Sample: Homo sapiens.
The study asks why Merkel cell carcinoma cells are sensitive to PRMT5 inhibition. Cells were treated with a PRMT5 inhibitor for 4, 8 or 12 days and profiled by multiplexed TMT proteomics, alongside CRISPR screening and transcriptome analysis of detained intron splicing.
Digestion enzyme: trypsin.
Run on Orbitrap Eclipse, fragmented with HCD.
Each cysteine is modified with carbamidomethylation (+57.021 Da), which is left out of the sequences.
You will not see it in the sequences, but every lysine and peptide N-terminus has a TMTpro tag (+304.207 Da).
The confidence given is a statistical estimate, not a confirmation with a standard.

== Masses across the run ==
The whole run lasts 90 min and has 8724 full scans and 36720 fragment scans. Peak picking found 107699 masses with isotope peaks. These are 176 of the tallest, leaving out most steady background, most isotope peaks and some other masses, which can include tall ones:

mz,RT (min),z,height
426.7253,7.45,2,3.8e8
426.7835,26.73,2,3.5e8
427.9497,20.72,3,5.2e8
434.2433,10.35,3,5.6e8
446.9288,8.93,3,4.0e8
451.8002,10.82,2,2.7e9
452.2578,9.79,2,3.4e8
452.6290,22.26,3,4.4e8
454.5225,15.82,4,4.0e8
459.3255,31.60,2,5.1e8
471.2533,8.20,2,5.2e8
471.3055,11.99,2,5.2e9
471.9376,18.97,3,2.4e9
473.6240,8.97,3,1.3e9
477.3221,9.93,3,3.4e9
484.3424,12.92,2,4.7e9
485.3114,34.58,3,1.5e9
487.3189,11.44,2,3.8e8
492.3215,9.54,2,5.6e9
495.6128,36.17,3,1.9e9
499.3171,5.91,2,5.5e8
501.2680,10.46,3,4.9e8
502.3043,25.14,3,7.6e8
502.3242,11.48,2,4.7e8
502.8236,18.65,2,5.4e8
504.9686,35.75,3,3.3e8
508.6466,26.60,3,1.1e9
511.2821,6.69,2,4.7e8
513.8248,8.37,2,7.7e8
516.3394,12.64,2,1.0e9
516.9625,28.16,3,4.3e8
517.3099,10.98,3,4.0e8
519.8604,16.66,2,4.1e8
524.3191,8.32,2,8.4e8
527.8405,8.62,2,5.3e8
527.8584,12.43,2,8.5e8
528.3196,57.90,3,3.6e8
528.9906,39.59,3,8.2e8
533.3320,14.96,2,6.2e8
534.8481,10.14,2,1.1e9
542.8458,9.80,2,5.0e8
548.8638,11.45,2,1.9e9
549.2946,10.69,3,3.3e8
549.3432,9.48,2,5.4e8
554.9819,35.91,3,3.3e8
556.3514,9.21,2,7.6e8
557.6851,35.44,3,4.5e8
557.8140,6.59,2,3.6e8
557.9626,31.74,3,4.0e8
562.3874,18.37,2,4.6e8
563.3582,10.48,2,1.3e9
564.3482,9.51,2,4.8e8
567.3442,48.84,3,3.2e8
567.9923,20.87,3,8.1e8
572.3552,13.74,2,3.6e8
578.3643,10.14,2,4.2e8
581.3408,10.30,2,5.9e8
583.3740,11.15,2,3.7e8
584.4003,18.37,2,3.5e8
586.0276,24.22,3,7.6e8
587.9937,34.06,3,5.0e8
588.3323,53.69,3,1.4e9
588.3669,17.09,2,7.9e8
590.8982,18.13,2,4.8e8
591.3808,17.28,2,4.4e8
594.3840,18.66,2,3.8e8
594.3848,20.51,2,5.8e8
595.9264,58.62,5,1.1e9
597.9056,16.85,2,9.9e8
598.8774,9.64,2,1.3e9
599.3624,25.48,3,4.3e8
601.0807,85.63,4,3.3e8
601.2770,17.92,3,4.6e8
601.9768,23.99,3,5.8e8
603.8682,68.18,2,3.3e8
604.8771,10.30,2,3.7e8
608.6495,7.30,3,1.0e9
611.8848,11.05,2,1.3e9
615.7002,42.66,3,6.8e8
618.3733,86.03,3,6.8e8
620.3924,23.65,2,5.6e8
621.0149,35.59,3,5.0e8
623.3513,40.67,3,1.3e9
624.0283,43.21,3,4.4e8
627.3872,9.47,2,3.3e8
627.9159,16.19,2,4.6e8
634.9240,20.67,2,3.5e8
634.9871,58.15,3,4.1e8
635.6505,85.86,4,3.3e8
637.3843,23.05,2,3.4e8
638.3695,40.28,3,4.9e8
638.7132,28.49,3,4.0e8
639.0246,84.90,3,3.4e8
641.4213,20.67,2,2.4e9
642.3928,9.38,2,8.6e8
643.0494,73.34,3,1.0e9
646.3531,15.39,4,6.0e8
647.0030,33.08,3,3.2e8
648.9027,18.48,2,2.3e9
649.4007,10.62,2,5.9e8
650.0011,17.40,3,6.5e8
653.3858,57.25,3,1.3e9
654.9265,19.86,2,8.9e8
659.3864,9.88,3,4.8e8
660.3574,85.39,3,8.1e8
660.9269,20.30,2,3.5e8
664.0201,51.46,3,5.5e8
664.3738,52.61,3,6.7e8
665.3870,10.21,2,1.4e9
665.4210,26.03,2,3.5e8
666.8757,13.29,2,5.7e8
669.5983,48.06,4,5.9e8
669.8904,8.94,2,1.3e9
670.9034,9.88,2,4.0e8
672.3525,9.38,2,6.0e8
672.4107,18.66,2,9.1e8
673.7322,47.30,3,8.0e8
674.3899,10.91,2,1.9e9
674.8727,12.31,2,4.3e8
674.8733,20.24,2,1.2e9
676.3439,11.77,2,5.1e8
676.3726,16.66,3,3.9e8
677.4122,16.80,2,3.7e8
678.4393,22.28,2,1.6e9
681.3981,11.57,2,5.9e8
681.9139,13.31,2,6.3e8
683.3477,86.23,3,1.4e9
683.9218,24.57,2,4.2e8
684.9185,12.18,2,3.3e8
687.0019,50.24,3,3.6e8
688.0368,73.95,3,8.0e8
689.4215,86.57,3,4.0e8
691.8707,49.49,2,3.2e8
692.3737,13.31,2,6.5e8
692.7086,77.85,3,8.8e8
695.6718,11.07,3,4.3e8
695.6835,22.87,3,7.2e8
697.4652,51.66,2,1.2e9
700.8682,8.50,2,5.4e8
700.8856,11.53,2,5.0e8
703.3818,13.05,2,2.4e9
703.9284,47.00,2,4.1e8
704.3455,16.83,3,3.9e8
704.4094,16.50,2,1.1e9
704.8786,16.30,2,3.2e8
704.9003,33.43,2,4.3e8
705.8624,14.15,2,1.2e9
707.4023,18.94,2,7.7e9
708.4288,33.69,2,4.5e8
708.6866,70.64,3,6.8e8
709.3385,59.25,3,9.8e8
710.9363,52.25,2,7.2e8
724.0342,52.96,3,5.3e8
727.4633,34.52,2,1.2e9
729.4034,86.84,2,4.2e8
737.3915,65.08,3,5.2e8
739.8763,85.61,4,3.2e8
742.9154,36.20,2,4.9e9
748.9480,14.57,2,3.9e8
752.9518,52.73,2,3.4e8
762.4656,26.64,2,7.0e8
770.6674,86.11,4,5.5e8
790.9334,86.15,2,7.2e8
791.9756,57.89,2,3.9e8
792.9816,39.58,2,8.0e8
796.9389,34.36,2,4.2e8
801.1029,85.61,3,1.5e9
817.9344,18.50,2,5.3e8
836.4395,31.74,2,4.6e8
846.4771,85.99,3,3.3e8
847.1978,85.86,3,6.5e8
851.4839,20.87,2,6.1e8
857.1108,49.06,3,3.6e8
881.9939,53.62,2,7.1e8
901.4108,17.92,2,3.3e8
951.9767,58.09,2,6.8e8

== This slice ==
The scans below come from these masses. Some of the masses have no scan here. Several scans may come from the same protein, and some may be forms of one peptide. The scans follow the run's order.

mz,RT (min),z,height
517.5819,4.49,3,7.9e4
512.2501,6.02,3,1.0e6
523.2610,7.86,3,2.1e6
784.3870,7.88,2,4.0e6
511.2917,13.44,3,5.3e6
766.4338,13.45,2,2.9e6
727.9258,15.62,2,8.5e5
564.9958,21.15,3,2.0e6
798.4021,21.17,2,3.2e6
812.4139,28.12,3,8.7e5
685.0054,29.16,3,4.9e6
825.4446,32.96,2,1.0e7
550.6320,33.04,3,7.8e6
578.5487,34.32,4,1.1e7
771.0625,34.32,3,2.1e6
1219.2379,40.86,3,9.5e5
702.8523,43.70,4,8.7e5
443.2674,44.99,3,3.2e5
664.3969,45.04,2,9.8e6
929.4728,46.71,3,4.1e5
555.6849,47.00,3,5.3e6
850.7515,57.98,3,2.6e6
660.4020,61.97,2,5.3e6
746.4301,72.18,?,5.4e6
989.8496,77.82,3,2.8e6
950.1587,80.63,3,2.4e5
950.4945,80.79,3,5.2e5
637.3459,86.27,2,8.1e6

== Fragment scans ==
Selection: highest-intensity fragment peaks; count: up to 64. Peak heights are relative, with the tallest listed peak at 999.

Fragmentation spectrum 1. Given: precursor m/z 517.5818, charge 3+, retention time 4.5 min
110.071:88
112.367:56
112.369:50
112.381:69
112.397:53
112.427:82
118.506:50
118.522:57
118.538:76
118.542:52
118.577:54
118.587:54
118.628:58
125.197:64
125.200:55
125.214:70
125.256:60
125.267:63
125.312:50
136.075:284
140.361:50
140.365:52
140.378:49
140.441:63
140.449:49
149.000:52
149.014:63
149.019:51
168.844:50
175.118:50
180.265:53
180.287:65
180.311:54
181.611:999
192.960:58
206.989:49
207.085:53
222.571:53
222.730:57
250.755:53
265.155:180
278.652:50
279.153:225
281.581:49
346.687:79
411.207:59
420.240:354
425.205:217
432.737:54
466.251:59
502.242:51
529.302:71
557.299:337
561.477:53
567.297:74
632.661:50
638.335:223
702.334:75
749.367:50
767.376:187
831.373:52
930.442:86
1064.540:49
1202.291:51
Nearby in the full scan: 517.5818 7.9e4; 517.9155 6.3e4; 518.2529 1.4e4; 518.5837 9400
Proposed peptide: DHYEATAM(ox)HR
Estimated probability: 98%
Source protein: 26S proteasome non-ATPase regulatory subunit 10 (PSMD10, O75832)
Fragment ions: {"420.240": "b1", "557.299": "b2", "136.075": "Y immonium", "279.153": "b2^2+", "638.335": "y6-CH4SO", "425.205": "b4^2+", "767.376": "y7-CH4SO", "110.071": "H immonium", "930.442": "y8-CH4SO", "702.334": "y6", "567.297": "y5-CH4SO", "529.302": "a2", "466.251": "y4-CH4SO", "831.373": "y7", "502.242": "b6-H2O^2+", "175.118": "y1"}

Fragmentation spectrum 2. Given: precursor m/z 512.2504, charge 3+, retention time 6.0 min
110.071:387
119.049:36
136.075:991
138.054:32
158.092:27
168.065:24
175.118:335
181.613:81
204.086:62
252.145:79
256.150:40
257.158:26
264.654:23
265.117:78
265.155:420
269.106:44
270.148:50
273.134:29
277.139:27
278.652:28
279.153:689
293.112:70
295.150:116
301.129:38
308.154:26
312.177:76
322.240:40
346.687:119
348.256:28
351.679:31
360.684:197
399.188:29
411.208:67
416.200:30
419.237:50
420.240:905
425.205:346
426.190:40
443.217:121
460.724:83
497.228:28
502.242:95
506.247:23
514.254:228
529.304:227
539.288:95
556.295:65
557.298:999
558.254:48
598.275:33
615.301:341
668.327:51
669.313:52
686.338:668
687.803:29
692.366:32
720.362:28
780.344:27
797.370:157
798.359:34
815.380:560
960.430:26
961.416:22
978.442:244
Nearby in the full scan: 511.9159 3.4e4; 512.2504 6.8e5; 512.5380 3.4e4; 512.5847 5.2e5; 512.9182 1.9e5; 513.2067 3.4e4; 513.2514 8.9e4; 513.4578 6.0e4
Compared with scan 1, this peptide measures about 15.99 Da lighter. Recurring here: that scan's b1, b2, b2^2+, b4^2+ and y1. Shifted by that mass: that scan's y6 to 686.338, y7 to 815.380.
Proposed peptide: DHYEATAMHR
Estimated probability: 99%
Source protein: 26S proteasome non-ATPase regulatory subunit 10 (PSMD10, O75832)
Fragment ions: {"557.298": "b2", "136.075": "Y immonium", "420.240": "b1", "279.153": "b2^2+", "686.338": "y6", "815.380": "y7", "110.071": "H immonium", "425.205": "b4^2+", "615.301": "y5", "175.118": "y1", "978.442": "y8", "514.254": "y4", "529.304": "a2", "360.684": "b3^2+", "797.370": "y7-H2O", "443.217": "y3", "295.150": "y2-NH3", "539.288": "b2-H2O", "502.242": "b6-H2O^2+", "460.724": "b5^2+", "265.117": "int(YE-CO)", "312.177": "y2", "293.112": "int(YE)", "669.313": "y6-NH3", "668.327": "y6-H2O", "270.148": "b2-H2O^2+", "558.254": "y9^2+", "269.106": "int(MH)", "426.190": "y3-NH3", "301.129": "int(HY)", "798.359": "y7-NH3", "598.275": "y5-NH3", "692.366": "a3", "351.679": "b3-H2O^2+", "416.200": "b4-H2O^2+", "399.188": "y7-H2O^2+", "273.134": "int(HY-CO)", "720.362": "b3", "497.228": "y4-NH3", "158.092": "y1-NH3", "960.430": "y8-H2O", "308.154": "y5^2+", "506.247": "precursor-H2O^3+", "961.416": "y8-NH3"}

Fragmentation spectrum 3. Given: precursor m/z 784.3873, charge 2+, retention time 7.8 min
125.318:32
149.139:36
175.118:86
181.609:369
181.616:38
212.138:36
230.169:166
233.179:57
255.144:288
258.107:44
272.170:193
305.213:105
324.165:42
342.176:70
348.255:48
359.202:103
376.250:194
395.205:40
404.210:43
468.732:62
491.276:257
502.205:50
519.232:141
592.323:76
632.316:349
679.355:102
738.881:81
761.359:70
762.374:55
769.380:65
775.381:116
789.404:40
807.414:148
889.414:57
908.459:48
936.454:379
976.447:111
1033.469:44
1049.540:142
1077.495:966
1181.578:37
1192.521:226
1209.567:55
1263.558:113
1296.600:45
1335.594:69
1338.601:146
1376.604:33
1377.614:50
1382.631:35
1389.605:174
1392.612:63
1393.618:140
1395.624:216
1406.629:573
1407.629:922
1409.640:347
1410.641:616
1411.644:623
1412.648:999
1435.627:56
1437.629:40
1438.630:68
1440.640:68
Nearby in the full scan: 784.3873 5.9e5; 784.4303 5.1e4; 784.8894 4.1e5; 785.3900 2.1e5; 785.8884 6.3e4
Proposed peptide: ADTSQEICSPR
Estimated probability: 99%
Source protein: Nuclear pore complex protein Nup98-Nup96 (NUP98, P52948)
Fragment ions: {"1077.495": "y9", "936.454": "b6", "632.316": "y5", "255.144": "y2-NH3", "491.276": "b2", "1192.521": "y10", "376.250": "b1", "272.170": "y2", "807.414": "b5", "1049.540": "b7", "519.232": "y4", "775.381": "precursor-H2O^2+", "976.447": "y8", "305.213": "intact tag", "359.202": "y3", "679.355": "b4", "175.118": "y1", "592.323": "b3", "342.176": "y3-NH3", "761.359": "y6", "889.414": "y7", "1209.567": "b8", "502.205": "y4-NH3", "908.459": "a6", "348.255": "a1", "1296.600": "b9", "789.404": "b5-H2O", "1181.578": "a8"}

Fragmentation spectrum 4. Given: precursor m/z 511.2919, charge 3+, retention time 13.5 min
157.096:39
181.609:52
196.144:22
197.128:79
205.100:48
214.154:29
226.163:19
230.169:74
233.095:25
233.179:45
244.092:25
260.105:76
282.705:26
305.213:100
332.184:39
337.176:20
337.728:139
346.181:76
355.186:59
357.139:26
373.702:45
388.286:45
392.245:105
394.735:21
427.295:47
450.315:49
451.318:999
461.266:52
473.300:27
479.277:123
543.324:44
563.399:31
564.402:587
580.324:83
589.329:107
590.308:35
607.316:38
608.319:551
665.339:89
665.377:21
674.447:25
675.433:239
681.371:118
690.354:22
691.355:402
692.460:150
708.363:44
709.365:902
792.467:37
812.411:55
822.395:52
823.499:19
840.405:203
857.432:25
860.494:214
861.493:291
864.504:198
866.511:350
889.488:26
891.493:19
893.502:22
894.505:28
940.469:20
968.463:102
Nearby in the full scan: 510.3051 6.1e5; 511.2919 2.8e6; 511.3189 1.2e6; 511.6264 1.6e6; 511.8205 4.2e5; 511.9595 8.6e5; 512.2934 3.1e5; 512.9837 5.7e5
Proposed peptide: SSETMQLK
Estimated probability: 99%
Source protein: Y+L amino acid transporter 2 (SLC7A6, Q92536)
Fragment ions: {"451.318": "y1", "709.365": "b4", "564.402": "y2", "608.319": "b3", "691.355": "b4-H2O", "675.433": "y3-NH3", "840.405": "b5", "692.460": "y3", "479.277": "b2", "681.371": "a4", "392.245": "b1", "968.463": "b6", "305.213": "intact tag", "580.324": "a3", "260.105": "int(MQ)", "812.411": "a5", "461.266": "b2-H2O", "822.395": "b5-H2O", "205.100": "int(TM-CO)", "590.308": "b3-H2O", "282.705": "y2^2+", "674.447": "y3-H2O", "233.095": "int(TM)", "940.469": "a6", "226.163": "y1^2+", "823.499": "y4"}

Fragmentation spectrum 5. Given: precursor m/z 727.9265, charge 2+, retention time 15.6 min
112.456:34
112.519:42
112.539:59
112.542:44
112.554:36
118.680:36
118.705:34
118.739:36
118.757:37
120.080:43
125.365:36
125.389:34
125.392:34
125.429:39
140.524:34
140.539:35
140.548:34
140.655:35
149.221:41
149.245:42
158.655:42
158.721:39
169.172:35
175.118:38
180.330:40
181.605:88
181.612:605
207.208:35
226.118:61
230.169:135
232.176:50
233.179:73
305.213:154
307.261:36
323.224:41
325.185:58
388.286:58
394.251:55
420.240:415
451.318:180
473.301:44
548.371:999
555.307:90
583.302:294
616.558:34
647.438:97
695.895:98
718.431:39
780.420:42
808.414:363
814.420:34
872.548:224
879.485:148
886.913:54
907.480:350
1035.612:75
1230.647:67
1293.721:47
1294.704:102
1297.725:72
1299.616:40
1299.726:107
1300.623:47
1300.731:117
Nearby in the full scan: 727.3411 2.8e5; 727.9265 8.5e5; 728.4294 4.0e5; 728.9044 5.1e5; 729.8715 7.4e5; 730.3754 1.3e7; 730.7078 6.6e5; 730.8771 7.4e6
Proposed peptide: DYPQVPK
Estimated probability: 98%
Source protein: Protein O-glucosyltransferase 1 (POGLUT1, Q8NBL1)
Fragment ions: {"548.371": "y2", "420.240": "b1", "808.414": "b4", "907.480": "b5", "583.302": "b2", "872.548": "y5", "451.318": "y1", "305.213": "intact tag", "879.485": "a5", "647.438": "y3", "555.307": "a2", "1035.612": "y6", "226.118": "int(PQ)", "325.185": "int(PQV)", "780.420": "a4"}

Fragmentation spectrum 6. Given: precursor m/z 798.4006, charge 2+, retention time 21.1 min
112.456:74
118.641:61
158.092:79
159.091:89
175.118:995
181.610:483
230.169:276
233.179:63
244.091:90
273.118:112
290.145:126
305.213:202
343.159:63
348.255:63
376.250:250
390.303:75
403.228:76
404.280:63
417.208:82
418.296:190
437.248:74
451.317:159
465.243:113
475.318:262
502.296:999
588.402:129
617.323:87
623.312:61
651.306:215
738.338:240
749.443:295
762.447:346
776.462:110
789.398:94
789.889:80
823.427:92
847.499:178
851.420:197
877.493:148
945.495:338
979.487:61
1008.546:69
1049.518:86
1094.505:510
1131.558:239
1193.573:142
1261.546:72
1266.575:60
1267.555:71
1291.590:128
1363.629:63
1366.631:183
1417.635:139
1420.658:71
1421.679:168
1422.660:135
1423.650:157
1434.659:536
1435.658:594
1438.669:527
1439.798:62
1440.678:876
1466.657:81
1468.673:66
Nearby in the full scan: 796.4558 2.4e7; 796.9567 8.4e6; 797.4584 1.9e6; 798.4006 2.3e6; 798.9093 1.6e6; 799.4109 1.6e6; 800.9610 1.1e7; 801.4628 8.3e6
Proposed peptide: CGESLQDVIDR
Estimated probability: 99%
Source protein: E1A-binding protein p400 (EP400, Q96L91)
Fragment ions: {"502.296": "y4", "175.118": "y1", "1094.505": "b7", "945.495": "y8", "738.338": "b4", "1131.558": "y10", "651.306": "b3", "305.213": "intact tag", "851.420": "b5", "1421.679": "b10", "1193.573": "b8", "290.145": "y2", "465.243": "b1", "273.118": "y2-NH3", "789.398": "precursor-H2O^2+", "823.427": "a5", "617.323": "y5", "789.889": "precursor-NH3^2+", "158.092": "y1-NH3", "403.228": "y3", "437.248": "a1", "343.159": "int(QDV)", "979.487": "b6", "623.312": "a3"}

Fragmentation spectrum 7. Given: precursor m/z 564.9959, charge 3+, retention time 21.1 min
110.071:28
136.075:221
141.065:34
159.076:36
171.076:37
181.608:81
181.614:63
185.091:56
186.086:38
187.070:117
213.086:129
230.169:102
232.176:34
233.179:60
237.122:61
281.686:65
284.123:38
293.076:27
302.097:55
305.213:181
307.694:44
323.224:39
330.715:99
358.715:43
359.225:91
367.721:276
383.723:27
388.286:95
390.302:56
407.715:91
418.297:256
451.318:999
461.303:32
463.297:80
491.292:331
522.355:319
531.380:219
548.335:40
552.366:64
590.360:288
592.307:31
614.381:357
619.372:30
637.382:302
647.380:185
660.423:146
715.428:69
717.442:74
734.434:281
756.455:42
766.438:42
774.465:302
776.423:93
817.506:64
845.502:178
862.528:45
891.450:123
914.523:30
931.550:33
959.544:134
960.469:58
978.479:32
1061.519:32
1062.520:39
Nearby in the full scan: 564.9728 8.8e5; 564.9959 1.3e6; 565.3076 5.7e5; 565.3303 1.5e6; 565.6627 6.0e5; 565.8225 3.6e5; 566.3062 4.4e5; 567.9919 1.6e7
Proposed peptide: LLEGGANPDAK
Estimated probability: 99%
Source protein: 26S proteasome non-ATPase regulatory subunit 10 (PSMD10, O75832)
Fragment ions: {"451.318": "y1", "522.355": "y2", "774.465": "b5", "637.382": "y3", "734.434": "y4", "367.721": "y4^2+", "418.297": "b1", "531.380": "b2", "305.213": "intact tag", "845.502": "b6", "660.423": "b3", "959.544": "b7", "213.086": "int(PD)", "187.070": "int(EG)", "717.442": "b4", "817.506": "a6", "390.302": "a1", "185.091": "int(PD-CO)", "358.715": "y4-H2O^2+", "756.455": "b5-H2O", "284.123": "int(PDA)", "186.086": "int(AN)", "159.076": "int(EG-CO)", "931.550": "a7", "619.372": "y3-H2O"}

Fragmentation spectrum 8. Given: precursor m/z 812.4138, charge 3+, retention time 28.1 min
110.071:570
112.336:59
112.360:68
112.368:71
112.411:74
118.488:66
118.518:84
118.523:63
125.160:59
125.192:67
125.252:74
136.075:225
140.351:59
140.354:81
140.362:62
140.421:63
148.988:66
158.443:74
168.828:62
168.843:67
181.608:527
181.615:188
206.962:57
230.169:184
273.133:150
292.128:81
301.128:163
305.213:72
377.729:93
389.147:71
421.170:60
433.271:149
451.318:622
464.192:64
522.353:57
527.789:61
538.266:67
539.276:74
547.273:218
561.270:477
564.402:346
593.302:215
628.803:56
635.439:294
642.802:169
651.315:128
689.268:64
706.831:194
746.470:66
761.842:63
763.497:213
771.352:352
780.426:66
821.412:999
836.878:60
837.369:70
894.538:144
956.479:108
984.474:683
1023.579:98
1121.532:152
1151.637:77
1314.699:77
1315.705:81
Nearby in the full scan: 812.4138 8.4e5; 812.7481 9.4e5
Proposed peptide: QCLDYHYQEMQALK
Estimated probability: 99%
Source protein: E1A-binding protein p400 (EP400, Q96L91)
Fragment ions: {"821.412": "b4", "984.474": "b5", "451.318": "y1", "110.071": "H immonium", "561.270": "b6^2+", "771.352": "b9^2+", "564.402": "y2", "635.439": "y3", "136.075": "Y immonium", "593.302": "b2", "763.497": "y4", "706.831": "b8^2+", "642.802": "b7^2+", "301.128": "int(YH)", "1121.532": "b6", "273.133": "int(YH-CO)", "433.271": "b1", "894.538": "y5", "956.479": "a5", "1023.579": "y6", "1315.705": "y8 isotope", "292.128": "int(YQ)", "1314.699": "y8", "1151.637": "y7", "305.213": "intact tag", "389.147": "int(CLD)", "746.470": "y4-NH3", "464.192": "int(YHY)", "836.878": "b10^2+", "421.170": "int(YQE)"}

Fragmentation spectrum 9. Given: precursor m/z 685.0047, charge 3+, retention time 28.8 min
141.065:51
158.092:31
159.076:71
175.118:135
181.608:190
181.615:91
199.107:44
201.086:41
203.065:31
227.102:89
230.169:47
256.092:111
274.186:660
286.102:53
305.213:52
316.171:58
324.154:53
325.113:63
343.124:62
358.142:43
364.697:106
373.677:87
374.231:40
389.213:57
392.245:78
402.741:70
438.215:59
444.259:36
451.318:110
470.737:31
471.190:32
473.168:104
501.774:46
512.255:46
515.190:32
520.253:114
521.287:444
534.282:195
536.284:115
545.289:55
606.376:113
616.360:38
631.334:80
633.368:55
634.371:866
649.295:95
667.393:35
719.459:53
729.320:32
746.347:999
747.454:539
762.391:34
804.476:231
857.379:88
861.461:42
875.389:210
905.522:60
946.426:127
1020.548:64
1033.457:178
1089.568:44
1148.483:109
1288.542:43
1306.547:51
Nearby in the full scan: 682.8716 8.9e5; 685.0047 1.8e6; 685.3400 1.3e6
Proposed peptide: SELLGTDSAEPEMDVR
Estimated probability: 99%
Source protein: Vesicle transport protein USE1 (USE1, Q9NZ43)
Fragment ions: {"746.347": "y6", "634.371": "b3", "274.186": "y2", "747.454": "b4", "521.287": "b2", "804.476": "b5", "875.389": "y7", "1033.457": "y9", "175.118": "y1", "946.426": "y8", "520.253": "y4", "606.376": "a3", "1148.483": "y10", "473.168": "int(PEMD)", "649.295": "y5", "227.102": "int(EP)", "857.379": "y7-H2O", "373.677": "y6^2+", "392.245": "b1", "159.076": "int(GT)", "1020.548": "b7", "905.522": "b6", "389.213": "y3", "719.459": "a4", "305.213": "intact tag", "141.065": "int(GT-H2O)", "1306.547": "y12", "199.107": "int(EP-CO)", "1089.568": "b8-H2O", "1288.542": "y12-H2O", "358.142": "int(PEM)", "201.086": "int(AE)", "616.360": "b3-H2O", "729.320": "y6-NH3", "203.065": "int(DS)", "158.092": "y1-NH3"}

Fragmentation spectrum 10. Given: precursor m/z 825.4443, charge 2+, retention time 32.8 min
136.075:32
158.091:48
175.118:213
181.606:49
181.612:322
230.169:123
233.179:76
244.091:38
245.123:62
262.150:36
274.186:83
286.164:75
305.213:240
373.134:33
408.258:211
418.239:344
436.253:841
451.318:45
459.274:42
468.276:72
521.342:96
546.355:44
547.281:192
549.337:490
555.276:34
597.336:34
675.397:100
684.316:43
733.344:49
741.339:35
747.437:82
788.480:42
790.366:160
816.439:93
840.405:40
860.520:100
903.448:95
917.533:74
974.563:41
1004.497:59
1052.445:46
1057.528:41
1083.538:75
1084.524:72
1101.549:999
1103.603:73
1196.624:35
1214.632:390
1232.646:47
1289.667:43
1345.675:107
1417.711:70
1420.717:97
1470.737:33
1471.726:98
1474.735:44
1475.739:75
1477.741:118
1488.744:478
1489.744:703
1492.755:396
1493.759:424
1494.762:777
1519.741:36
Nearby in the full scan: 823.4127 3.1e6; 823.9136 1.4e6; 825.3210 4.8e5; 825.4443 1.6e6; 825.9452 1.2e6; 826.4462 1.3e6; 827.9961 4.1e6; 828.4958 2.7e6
Proposed peptide: MLPTLGGEEGVSR
Estimated probability: 99%
Source protein: General transcription factor 3C polypeptide 5 (GTF3C5, Q9Y5Q8)
Fragment ions: {"1101.549": "y11", "436.253": "b1", "549.337": "b2", "1214.632": "y12", "418.239": "y4", "305.213": "intact tag", "175.118": "y1", "408.258": "a1", "547.281": "y5", "790.366": "y8", "860.520": "b5", "521.342": "a2", "903.448": "y9", "816.439": "precursor-H2O^2+", "747.437": "b4", "1083.538": "y11-H2O", "917.533": "b6", "1103.603": "b8", "1084.524": "y11-NH3", "245.123": "y2-NH3", "1004.497": "y10", "733.344": "y7", "158.091": "y1-NH3", "1232.646": "b9", "1289.667": "b10", "974.563": "b7", "244.091": "int(GGE)", "262.150": "y2", "1196.624": "y12-H2O", "555.276": "int(PTLGGE)", "373.134": "int(GGEE)"}

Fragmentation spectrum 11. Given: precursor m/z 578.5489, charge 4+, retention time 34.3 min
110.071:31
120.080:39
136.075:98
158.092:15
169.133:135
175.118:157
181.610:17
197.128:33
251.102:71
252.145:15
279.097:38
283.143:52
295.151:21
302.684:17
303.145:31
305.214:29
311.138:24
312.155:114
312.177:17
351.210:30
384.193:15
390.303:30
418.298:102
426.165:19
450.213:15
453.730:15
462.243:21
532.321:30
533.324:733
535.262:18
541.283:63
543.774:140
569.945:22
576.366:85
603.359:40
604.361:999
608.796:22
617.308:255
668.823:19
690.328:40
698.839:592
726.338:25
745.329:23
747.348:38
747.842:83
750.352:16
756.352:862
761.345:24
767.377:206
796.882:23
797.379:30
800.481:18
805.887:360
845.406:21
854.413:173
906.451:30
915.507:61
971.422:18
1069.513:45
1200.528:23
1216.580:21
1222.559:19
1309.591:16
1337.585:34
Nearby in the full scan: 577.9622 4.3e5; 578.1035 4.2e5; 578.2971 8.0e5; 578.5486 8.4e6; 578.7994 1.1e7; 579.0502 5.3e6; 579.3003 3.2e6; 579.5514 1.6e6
Proposed peptide: LDAPVDYFYRPETQHR
Estimated probability: 99%
Source protein: General transcription factor 3C polypeptide 5 (GTF3C5, Q9Y5Q8)
Fragment ions: {"604.361": "b3", "756.352": "y11^2+", "533.324": "b2", "698.839": "y10^2+", "805.887": "y12^2+", "617.308": "y9^2+", "767.377": "y6", "854.413": "y13^2+", "175.118": "y1", "543.774": "y8^2+", "169.133": "int(PV-CO)", "312.155": "int(PVD)", "418.298": "b1", "136.075": "Y immonium", "576.366": "a3", "747.842": "y11-NH3^2+", "251.102": "int(DY-CO)", "541.283": "y4", "915.507": "b6", "283.143": "int(YF-CO)", "1069.513": "y8-NH3", "690.328": "y10-NH3^2+", "120.080": "F immonium", "747.348": "y11-H2O^2+", "279.097": "int(DY)", "197.128": "int(PV)", "110.071": "H immonium", "797.379": "y12-NH3^2+", "906.451": "y7-NH3", "390.303": "a1", "305.214": "intact tag", "311.138": "int(YF)", "796.882": "y12-H2O^2+", "569.945": "y13^3+", "608.796": "y9-NH3^2+", "1216.580": "y9-NH3", "295.151": "y2-NH3", "462.243": "y7^2+", "845.406": "y13-H2O^2+", "426.165": "int(DYF)", "535.262": "y8-NH3^2+", "800.481": "b5", "312.177": "y2", "750.352": "y6-NH3", "384.193": "y6^2+", "158.092": "y1-NH3", "453.730": "y7-NH3^2+"}

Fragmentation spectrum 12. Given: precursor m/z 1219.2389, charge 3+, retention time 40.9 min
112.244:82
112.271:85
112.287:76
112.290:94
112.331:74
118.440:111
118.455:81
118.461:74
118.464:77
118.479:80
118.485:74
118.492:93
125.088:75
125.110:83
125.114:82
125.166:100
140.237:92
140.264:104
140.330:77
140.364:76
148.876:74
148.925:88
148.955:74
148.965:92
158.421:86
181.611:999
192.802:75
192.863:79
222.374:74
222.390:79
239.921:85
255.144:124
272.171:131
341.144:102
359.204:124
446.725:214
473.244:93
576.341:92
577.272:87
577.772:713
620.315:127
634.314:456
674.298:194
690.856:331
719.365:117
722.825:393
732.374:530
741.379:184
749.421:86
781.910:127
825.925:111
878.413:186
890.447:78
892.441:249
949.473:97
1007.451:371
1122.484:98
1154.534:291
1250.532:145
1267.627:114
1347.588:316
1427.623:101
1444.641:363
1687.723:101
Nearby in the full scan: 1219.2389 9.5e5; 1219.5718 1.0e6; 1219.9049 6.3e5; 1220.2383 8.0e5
Proposed peptide: RDNSDFDLLTVSETANEPPQDEGNSFNSPR
Estimated probability: 99%
Source protein: Eukaryotic translation initiation factor 3 subunit D (EIF3D, O15371)
Fragment ions: {"577.772": "b7^2+", "732.374": "b10-H2O^2+", "634.314": "b8^2+", "722.825": "y13^2+", "1007.451": "y9", "1444.641": "y13", "690.856": "b9^2+", "1347.588": "y12", "1154.534": "b7", "892.441": "b5", "446.725": "b5^2+", "674.298": "y12^2+", "878.413": "y8", "741.379": "b10^2+", "1250.532": "y11", "272.171": "y2", "781.910": "b11-H2O^2+", "620.315": "y5", "255.144": "y2-NH3", "359.204": "y3", "1267.627": "b8", "341.144": "int(NEP)", "1427.623": "y13-NH3", "1687.723": "y15", "1122.484": "y10", "949.473": "b14^2+", "473.244": "y4", "576.341": "b2"}

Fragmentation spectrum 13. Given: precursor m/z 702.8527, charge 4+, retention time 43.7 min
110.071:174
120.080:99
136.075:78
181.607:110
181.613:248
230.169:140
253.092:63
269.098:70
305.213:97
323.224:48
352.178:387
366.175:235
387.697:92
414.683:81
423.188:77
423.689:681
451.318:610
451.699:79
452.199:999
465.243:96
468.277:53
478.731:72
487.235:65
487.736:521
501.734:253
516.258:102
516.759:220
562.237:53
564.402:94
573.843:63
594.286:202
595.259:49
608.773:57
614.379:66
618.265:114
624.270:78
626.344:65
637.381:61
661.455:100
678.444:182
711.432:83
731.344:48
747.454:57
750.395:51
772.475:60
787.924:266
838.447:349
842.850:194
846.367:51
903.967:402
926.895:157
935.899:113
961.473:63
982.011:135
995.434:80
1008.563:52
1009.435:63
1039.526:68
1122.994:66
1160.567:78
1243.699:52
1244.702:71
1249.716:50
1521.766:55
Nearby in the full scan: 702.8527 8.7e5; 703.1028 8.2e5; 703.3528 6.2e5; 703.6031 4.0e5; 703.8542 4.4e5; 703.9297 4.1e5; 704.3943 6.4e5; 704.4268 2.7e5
Proposed peptide: CEHDGVMTGANGEVSFINIK and a sodium ion in place of a proton (+21.982 Da), position not fixed by the fragments
Estimated probability: 90%
Source protein: Eukaryotic translation initiation factor 3 subunit D (EIF3D, O15371)
Fragment ions: {"452.199": "b5^2+", "423.689": "b4^2+", "451.318": "y1", "903.967": "y14^2+", "838.447": "y13^2+", "787.924": "y12^2+", "501.734": "b6^2+", "366.175": "b3^2+", "594.286": "b2", "842.850": "b13^2+", "678.444": "y3", "110.071": "H immonium", "926.895": "b15-H2O^2+", "982.011": "y16^2+", "935.899": "b15^2+", "120.080": "F immonium", "305.213": "intact tag", "465.243": "b1", "564.402": "y2", "414.683": "b4-H2O^2+", "1039.526": "y17^2+", "1122.994": "b18^2+", "253.092": "int(HD)", "1009.435": "b16^2+", "608.773": "b8-H2O^2+", "846.367": "b4", "731.344": "b3"}

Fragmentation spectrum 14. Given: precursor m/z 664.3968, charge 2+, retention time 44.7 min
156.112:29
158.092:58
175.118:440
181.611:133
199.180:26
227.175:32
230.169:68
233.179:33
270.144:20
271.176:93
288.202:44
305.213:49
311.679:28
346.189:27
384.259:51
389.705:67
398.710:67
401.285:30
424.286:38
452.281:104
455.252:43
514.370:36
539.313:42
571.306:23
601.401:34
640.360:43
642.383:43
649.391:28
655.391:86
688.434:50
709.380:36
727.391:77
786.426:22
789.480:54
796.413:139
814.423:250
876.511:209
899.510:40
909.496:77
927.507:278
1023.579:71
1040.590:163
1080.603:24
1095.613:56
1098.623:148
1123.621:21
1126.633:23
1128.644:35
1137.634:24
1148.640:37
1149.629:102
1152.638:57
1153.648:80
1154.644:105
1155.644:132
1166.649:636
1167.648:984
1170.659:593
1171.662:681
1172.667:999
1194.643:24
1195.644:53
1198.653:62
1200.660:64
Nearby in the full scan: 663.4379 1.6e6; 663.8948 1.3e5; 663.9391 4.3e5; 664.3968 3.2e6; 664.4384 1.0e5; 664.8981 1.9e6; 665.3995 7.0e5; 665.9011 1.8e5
Proposed peptide: FSTSSLLLR
Estimated probability: 99%
Source protein: General transcription factor 3C polypeptide 5 (GTF3C5, Q9Y5Q8)
Fragment ions: {"175.118": "y1", "927.507": "b6", "814.423": "b5", "876.511": "y8", "1040.590": "b7", "796.413": "b5-H2O", "452.281": "b1", "271.176": "y2-NH3", "655.391": "precursor-H2O^2+", "727.391": "b4", "909.496": "b6-H2O", "158.092": "y1-NH3", "789.480": "y7", "384.259": "y3-NH3", "688.434": "y6", "305.213": "intact tag", "288.202": "y2", "640.360": "b3", "539.313": "b2", "899.510": "a6", "424.286": "a1", "709.380": "b4-H2O", "514.370": "y4", "601.401": "y5", "401.285": "y3", "786.426": "a5"}

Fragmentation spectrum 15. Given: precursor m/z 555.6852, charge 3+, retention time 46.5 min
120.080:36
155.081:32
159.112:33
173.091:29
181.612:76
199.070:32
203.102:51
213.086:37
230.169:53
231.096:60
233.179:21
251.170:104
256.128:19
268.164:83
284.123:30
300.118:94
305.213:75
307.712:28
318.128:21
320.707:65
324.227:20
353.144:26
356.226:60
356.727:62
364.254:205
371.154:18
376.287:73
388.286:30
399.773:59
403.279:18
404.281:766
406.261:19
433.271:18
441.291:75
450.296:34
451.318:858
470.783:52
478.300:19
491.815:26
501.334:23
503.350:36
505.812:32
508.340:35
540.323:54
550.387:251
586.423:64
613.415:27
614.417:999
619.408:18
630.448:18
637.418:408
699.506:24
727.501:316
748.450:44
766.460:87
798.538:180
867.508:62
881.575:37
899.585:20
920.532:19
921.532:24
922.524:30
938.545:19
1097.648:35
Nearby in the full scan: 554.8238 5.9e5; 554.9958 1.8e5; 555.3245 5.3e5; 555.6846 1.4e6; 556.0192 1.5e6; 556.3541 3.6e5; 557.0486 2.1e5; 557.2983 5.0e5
Proposed peptide: VPLLATESVK
Estimated probability: 99%
Source protein: Trans-Golgi network integral membrane protein 2 (TGOLN2, O43493)
Fragment ions: {"614.417": "b3", "451.318": "y1", "404.281": "b1", "637.418": "y3", "727.501": "b4", "550.387": "y2", "798.538": "b5", "300.118": "int(TES-H2O)", "766.460": "y4", "305.213": "intact tag", "376.287": "a1", "586.423": "a3", "867.508": "y5", "231.096": "int(TE)", "203.102": "int(TE-CO)", "748.450": "y4-H2O", "881.575": "b6-H2O", "213.086": "int(TE-H2O)", "1097.648": "b8-H2O", "155.081": "int(AT-H2O)", "173.091": "int(AT)", "699.506": "a4", "501.334": "b2", "318.128": "int(TES)", "899.585": "b6", "324.227": "int(PLL)", "938.545": "y6", "920.532": "y6-H2O", "619.408": "y3-H2O"}

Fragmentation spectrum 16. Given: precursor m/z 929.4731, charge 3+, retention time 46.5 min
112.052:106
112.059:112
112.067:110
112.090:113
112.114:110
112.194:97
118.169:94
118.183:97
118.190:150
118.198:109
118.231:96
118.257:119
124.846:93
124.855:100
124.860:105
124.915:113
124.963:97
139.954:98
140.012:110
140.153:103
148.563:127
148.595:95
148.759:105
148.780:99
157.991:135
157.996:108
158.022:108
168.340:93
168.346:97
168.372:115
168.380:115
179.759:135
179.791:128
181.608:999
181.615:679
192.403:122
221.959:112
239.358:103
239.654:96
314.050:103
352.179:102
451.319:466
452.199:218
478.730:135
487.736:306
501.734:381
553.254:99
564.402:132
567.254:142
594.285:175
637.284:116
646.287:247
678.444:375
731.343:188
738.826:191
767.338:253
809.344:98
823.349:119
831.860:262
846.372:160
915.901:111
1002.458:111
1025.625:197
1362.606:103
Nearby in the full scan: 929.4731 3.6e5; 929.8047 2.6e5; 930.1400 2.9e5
Compared with scan 13, the neutral mass is about 21.98 Da lighter. Shared peaks include that scan's b2, b3, b4, b5^2+, b6^2+, y1, y2 and y3. Shifted by that mass, divided by the ion's charge: scan 13's b13^2+ to 831.860.
Proposed peptide: CEHDGVMTGANGEVSFINIK
Estimated probability: 99%
Source protein: Eukaryotic translation initiation factor 3 subunit D (EIF3D, O15371)
Fragment ions: {"451.319": "y1", "501.734": "b6^2+", "678.444": "y3", "831.860": "b13^2+", "767.338": "b12^2+", "646.287": "b9^2+", "452.199": "b5^2+", "1025.625": "y6", "738.826": "b11^2+", "731.343": "b3", "594.285": "b2", "846.372": "b4", "567.254": "b7^2+", "564.402": "y2", "823.349": "b13-NH3^2+", "637.284": "b9-H2O^2+", "915.901": "b15-H2O^2+", "1002.458": "b6", "1362.606": "b10"}

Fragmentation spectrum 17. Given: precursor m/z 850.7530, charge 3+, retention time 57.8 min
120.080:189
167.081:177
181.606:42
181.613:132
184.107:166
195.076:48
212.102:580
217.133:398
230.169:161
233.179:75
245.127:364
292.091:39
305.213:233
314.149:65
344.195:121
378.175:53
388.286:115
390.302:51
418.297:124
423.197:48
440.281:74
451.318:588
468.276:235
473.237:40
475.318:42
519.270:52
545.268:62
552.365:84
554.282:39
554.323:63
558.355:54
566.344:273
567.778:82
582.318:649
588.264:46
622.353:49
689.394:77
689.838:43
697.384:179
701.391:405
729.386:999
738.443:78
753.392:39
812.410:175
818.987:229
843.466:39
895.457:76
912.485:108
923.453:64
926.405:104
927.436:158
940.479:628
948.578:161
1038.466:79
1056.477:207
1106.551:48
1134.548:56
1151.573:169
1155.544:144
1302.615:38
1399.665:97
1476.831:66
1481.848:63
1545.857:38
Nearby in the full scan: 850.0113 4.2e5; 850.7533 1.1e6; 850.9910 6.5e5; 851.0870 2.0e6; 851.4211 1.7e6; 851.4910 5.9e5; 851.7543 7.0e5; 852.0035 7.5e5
Proposed peptide: YNFPNPNPFVEDDMDK
Estimated probability: 99%
Source protein: Eukaryotic translation initiation factor 3 subunit D (EIF3D, O15371)
Fragment ions: {"729.386": "b3", "582.318": "b2", "940.479": "b5", "451.318": "y1", "212.102": "int(PN)", "701.391": "a3", "217.133": "int(FP-CO)", "245.127": "int(FP)", "566.344": "y2", "468.276": "b1", "305.213": "intact tag", "1056.477": "y6", "120.080": "F immonium", "697.384": "y3", "812.410": "y4", "1151.573": "b7", "184.107": "int(PN-CO)", "927.436": "y5", "1155.544": "y7", "344.195": "int(PFV)", "912.485": "a5", "1399.665": "y9", "1038.466": "y6-H2O", "440.281": "a1", "923.453": "b5-NH3", "554.323": "a2", "1134.548": "b7-NH3", "423.197": "int(PNPN)", "588.264": "int(PFVED)", "473.237": "int(PFVE)", "1302.615": "y8"}

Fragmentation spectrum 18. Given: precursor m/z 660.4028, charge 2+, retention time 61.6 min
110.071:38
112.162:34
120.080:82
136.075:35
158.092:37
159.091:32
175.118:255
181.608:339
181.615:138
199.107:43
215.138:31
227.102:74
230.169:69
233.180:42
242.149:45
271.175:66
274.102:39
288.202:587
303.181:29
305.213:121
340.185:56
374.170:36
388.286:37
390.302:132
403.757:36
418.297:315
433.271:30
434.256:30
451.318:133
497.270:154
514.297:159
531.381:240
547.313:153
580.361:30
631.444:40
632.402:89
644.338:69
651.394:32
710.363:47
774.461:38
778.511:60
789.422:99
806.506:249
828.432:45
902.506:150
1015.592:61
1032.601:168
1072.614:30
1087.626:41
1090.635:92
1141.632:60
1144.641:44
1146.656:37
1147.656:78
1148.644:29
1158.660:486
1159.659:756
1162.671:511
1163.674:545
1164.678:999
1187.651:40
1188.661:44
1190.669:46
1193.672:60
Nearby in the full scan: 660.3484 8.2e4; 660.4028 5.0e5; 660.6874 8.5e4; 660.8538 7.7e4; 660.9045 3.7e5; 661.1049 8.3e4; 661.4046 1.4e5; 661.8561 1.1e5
Proposed peptide: LLQFPELR
Estimated probability: 95%
Source protein: E1A-binding protein p400 (EP400, Q96L91)
Fragment ions: {"288.202": "y2", "418.297": "b1", "175.118": "y1", "806.506": "b4", "531.381": "b2", "1032.601": "b6", "514.297": "y4", "497.270": "y4-NH3", "902.506": "y7", "390.302": "a1", "305.213": "intact tag", "789.422": "y6", "120.080": "F immonium", "644.338": "y5-NH3", "271.175": "y2-NH3", "778.511": "a4", "340.185": "int(PEL)", "631.444": "a3", "158.092": "y1-NH3", "374.170": "int(FPE)", "651.394": "precursor-H2O^2+"}

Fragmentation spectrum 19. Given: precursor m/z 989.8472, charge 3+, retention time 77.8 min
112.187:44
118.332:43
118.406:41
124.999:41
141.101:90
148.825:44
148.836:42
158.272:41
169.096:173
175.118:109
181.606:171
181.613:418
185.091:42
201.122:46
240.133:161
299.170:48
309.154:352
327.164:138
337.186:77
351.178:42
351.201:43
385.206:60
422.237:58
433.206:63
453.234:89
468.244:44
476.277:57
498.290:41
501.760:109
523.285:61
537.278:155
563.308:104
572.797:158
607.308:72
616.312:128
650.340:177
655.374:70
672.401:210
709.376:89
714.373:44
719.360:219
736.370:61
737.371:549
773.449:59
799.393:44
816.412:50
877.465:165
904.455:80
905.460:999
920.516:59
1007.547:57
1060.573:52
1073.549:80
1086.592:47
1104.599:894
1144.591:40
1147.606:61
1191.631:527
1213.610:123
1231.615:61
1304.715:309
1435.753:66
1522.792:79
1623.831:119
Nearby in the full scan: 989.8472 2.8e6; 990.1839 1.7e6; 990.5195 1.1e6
Proposed peptide: GNSSSPAPAASITSMLSPSFTPTSVIR
Estimated probability: 99%
Source protein: Eukaryotic translation initiation factor 4E transporter (EIF4ENIF1, Q9NRA8)
Fragment ions: {"905.460": "b7", "1104.599": "y10", "737.371": "b5", "1191.631": "y11", "1304.715": "y12", "719.360": "b5-H2O", "672.401": "y6", "650.340": "b4", "169.096": "int(PA)", "877.465": "a7", "240.133": "int(APA)", "327.164": "int(PAAS)", "1213.610": "b11-H2O", "1623.831": "y15", "175.118": "y1", "563.308": "b3", "141.101": "int(PA-CO)", "709.376": "y13-H2O^2+", "1073.549": "b9", "1522.792": "y14", "337.186": "int(PAPA)", "655.374": "y6-NH3", "1435.753": "y13", "433.206": "int(ITSM)", "1231.615": "b11", "385.206": "int(LSPS)", "920.516": "y8", "773.449": "y7", "476.277": "b2", "1007.547": "y9", "816.412": "b6-H2O", "1086.592": "y10-H2O", "201.122": "int(SI)", "185.091": "int(SP)", "498.290": "int(PTSVI)", "1144.591": "b10"}

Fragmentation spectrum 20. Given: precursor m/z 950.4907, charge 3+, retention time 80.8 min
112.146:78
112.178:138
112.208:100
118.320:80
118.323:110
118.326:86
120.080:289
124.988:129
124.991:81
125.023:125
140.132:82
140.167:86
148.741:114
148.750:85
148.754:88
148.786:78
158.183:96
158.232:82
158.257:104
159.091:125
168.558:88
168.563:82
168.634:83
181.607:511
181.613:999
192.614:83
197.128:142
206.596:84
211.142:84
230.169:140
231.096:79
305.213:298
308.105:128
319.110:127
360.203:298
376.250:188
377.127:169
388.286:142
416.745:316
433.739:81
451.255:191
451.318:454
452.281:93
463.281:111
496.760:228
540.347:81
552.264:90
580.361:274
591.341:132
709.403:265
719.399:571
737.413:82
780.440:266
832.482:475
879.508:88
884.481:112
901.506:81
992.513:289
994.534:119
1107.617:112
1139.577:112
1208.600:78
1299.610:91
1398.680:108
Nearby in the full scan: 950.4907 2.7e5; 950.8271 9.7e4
Proposed peptide: GTQQLCFCVLTELDVAEEK at M+1
Estimated probability: 99%
Source protein: Y+L amino acid transporter 2 (SLC7A6, Q92536)
Fragment ions: {"719.399": "b4", "832.482": "b5", "451.318": "y1", "305.213": "intact tag", "120.080": "F immonium", "992.513": "b6", "580.361": "y2", "780.440": "y4", "709.403": "y3", "591.341": "b3", "994.534": "y6", "1107.617": "y7", "1139.577": "b7", "463.281": "b2", "1398.680": "b9", "1299.610": "b8", "879.508": "y5"}

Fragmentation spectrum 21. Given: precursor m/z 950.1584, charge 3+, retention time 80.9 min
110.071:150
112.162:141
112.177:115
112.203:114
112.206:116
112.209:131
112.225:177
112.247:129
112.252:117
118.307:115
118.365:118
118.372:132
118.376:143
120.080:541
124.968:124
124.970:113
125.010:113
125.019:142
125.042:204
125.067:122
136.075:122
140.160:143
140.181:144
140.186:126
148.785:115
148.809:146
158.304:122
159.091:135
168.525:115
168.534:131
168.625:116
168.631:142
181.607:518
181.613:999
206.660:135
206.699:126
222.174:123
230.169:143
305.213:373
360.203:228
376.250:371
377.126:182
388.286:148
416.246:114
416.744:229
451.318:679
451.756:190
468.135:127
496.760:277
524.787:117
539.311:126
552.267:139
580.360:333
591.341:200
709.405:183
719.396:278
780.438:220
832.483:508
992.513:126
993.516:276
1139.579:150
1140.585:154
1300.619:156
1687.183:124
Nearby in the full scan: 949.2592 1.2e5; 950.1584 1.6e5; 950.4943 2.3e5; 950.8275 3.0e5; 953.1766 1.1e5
Proposed peptide: GTQQLCFCVLTELDVAEEK
Estimated probability: 99%
Source protein: Y+L amino acid transporter 2 (SLC7A6, Q92536)
Fragment ions: {"451.318": "y1", "120.080": "F immonium", "832.483": "b5", "305.213": "intact tag", "580.360": "y2", "719.396": "b4", "780.438": "y4", "591.341": "b3", "709.405": "y3", "1140.585": "b7 isotope", "1139.579": "b7", "468.135": "int(CFC)", "992.513": "b6"}

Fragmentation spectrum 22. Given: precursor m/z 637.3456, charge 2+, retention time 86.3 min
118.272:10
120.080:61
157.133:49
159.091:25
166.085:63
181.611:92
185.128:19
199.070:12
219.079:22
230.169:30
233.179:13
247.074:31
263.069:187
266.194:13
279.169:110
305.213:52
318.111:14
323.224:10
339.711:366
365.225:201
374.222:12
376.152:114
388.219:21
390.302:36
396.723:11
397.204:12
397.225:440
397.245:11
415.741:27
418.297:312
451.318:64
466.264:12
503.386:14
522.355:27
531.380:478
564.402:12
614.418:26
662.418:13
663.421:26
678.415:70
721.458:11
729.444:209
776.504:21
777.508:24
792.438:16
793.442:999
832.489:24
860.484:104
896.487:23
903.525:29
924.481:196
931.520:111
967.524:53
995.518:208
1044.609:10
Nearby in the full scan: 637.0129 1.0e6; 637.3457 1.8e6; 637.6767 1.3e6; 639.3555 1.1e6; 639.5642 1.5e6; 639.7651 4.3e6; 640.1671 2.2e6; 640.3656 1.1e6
Proposed peptide: LLM(ox)DMALF
Estimated probability: 99%
Source protein: Nuclear pore complex protein Nup98-Nup96 (NUP98, P52948)
Fragment ions: {"793.442": "b4", "531.380": "b2", "418.297": "b1", "729.444": "b4-CH4SO", "995.518": "b6", "924.481": "b5", "263.069": "int(M(ox)D)", "376.152": "int(LM(ox)D)", "931.520": "b6-CH4SO", "279.169": "y2", "860.484": "b5-CH4SO", "678.415": "b3", "166.085": "y1", "120.080": "F immonium", "967.524": "a6", "305.213": "intact tag", "157.133": "int(AL-CO)", "390.302": "a1", "247.074": "int(DM)", "614.418": "b3-CH4SO", "896.487": "a5", "219.079": "int(DM-CO)", "185.128": "int(AL)", "503.386": "a2", "318.111": "int(DMA)", "1044.609": "b7-CH4SO"}

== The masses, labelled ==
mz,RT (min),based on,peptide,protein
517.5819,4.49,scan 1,DHYEATAM(ox)HR,PSMD10
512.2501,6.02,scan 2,DHYEATAMHR,PSMD10
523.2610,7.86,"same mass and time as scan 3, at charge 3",ADTSQEICSPR,NUP98
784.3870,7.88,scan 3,ADTSQEICSPR,NUP98
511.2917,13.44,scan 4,SSETMQLK,SLC7A6
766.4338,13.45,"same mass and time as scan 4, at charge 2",SSETMQLK,SLC7A6
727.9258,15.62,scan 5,DYPQVPK,POGLUT1
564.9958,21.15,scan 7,LLEGGANPDAK,PSMD10
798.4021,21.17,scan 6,CGESLQDVIDR,EP400
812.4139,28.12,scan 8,QCLDYHYQEMQALK,EP400
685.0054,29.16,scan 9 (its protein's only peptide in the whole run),SELLGTDSAEPEMDVR,USE1 (rests on one peptide)
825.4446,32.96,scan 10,MLPTLGGEEGVSR,GTF3C5
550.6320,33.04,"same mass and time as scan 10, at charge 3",MLPTLGGEEGVSR,GTF3C5
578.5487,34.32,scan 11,LDAPVDYFYRPETQHR,GTF3C5
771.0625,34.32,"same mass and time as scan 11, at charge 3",LDAPVDYFYRPETQHR,GTF3C5
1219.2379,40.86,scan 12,RDNSDFDLLTVSETANEPPQDEGNSFNSPR,EIF3D
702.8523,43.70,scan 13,"CEHDGVMTGANGEVSFINIK and a sodium ion in place of a proton (+21.982 Da), position not fixed by the fragments",EIF3D
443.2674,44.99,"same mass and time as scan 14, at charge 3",FSTSSLLLR,GTF3C5
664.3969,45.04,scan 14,FSTSSLLLR,GTF3C5
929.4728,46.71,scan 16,CEHDGVMTGANGEVSFINIK,EIF3D
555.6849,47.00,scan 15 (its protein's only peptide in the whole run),VPLLATESVK,TGOLN2 (rests on one peptide)
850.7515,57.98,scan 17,YNFPNPNPFVEDDMDK,EIF3D
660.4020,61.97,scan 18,LLQFPELR,EP400
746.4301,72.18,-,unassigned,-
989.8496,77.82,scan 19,GNSSSPAPAASITSMLSPSFTPTSVIR,EIF4ENIF1
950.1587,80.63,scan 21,GTQQLCFCVLTELDVAEEK,SLC7A6
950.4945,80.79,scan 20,GTQQLCFCVLTELDVAEEK at M+1,SLC7A6
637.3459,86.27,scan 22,LLM(ox)DMALF,NUP98

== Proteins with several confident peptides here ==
- Scans 1, 2 and 7: 2 peptides of 26S proteasome non-ATPase regulatory subunit 10 (PSMD10, O75832). These scans cover residues 125-145 of its 226 residues.
- Scans 3 and 22: 2 peptides of Nuclear pore complex protein Nup98-Nup96 (NUP98, P52948). These scans cover residues 1020-1030 and 1131-1138 of its 1817 residues.
- Scans 4, 20 and 21: 2 peptides of Y+L amino acid transporter 2 (SLC7A6, Q92536). These scans cover residues 35-42 and 490-508 of its 515 residues.
- Scans 6, 8 and 18: 3 peptides of E1A-binding protein p400 (EP400, Q96L91). These scans cover residues 367-380, 1820-1830 and 1884-1891 of its 3159 residues.
- Scans 10, 11 and 14: 3 peptides of General transcription factor 3C polypeptide 5 (GTF3C5, Q9Y5Q8). These scans cover residues 39-51, 79-87 and 176-191 of its 519 residues.
- Scans 12, 13, 16 and 17: 3 peptides of Eukaryotic translation initiation factor 3 subunit D (EIF3D, O15371). These scans cover residues 281-310, 335-350 and 375-394 of its 548 residues.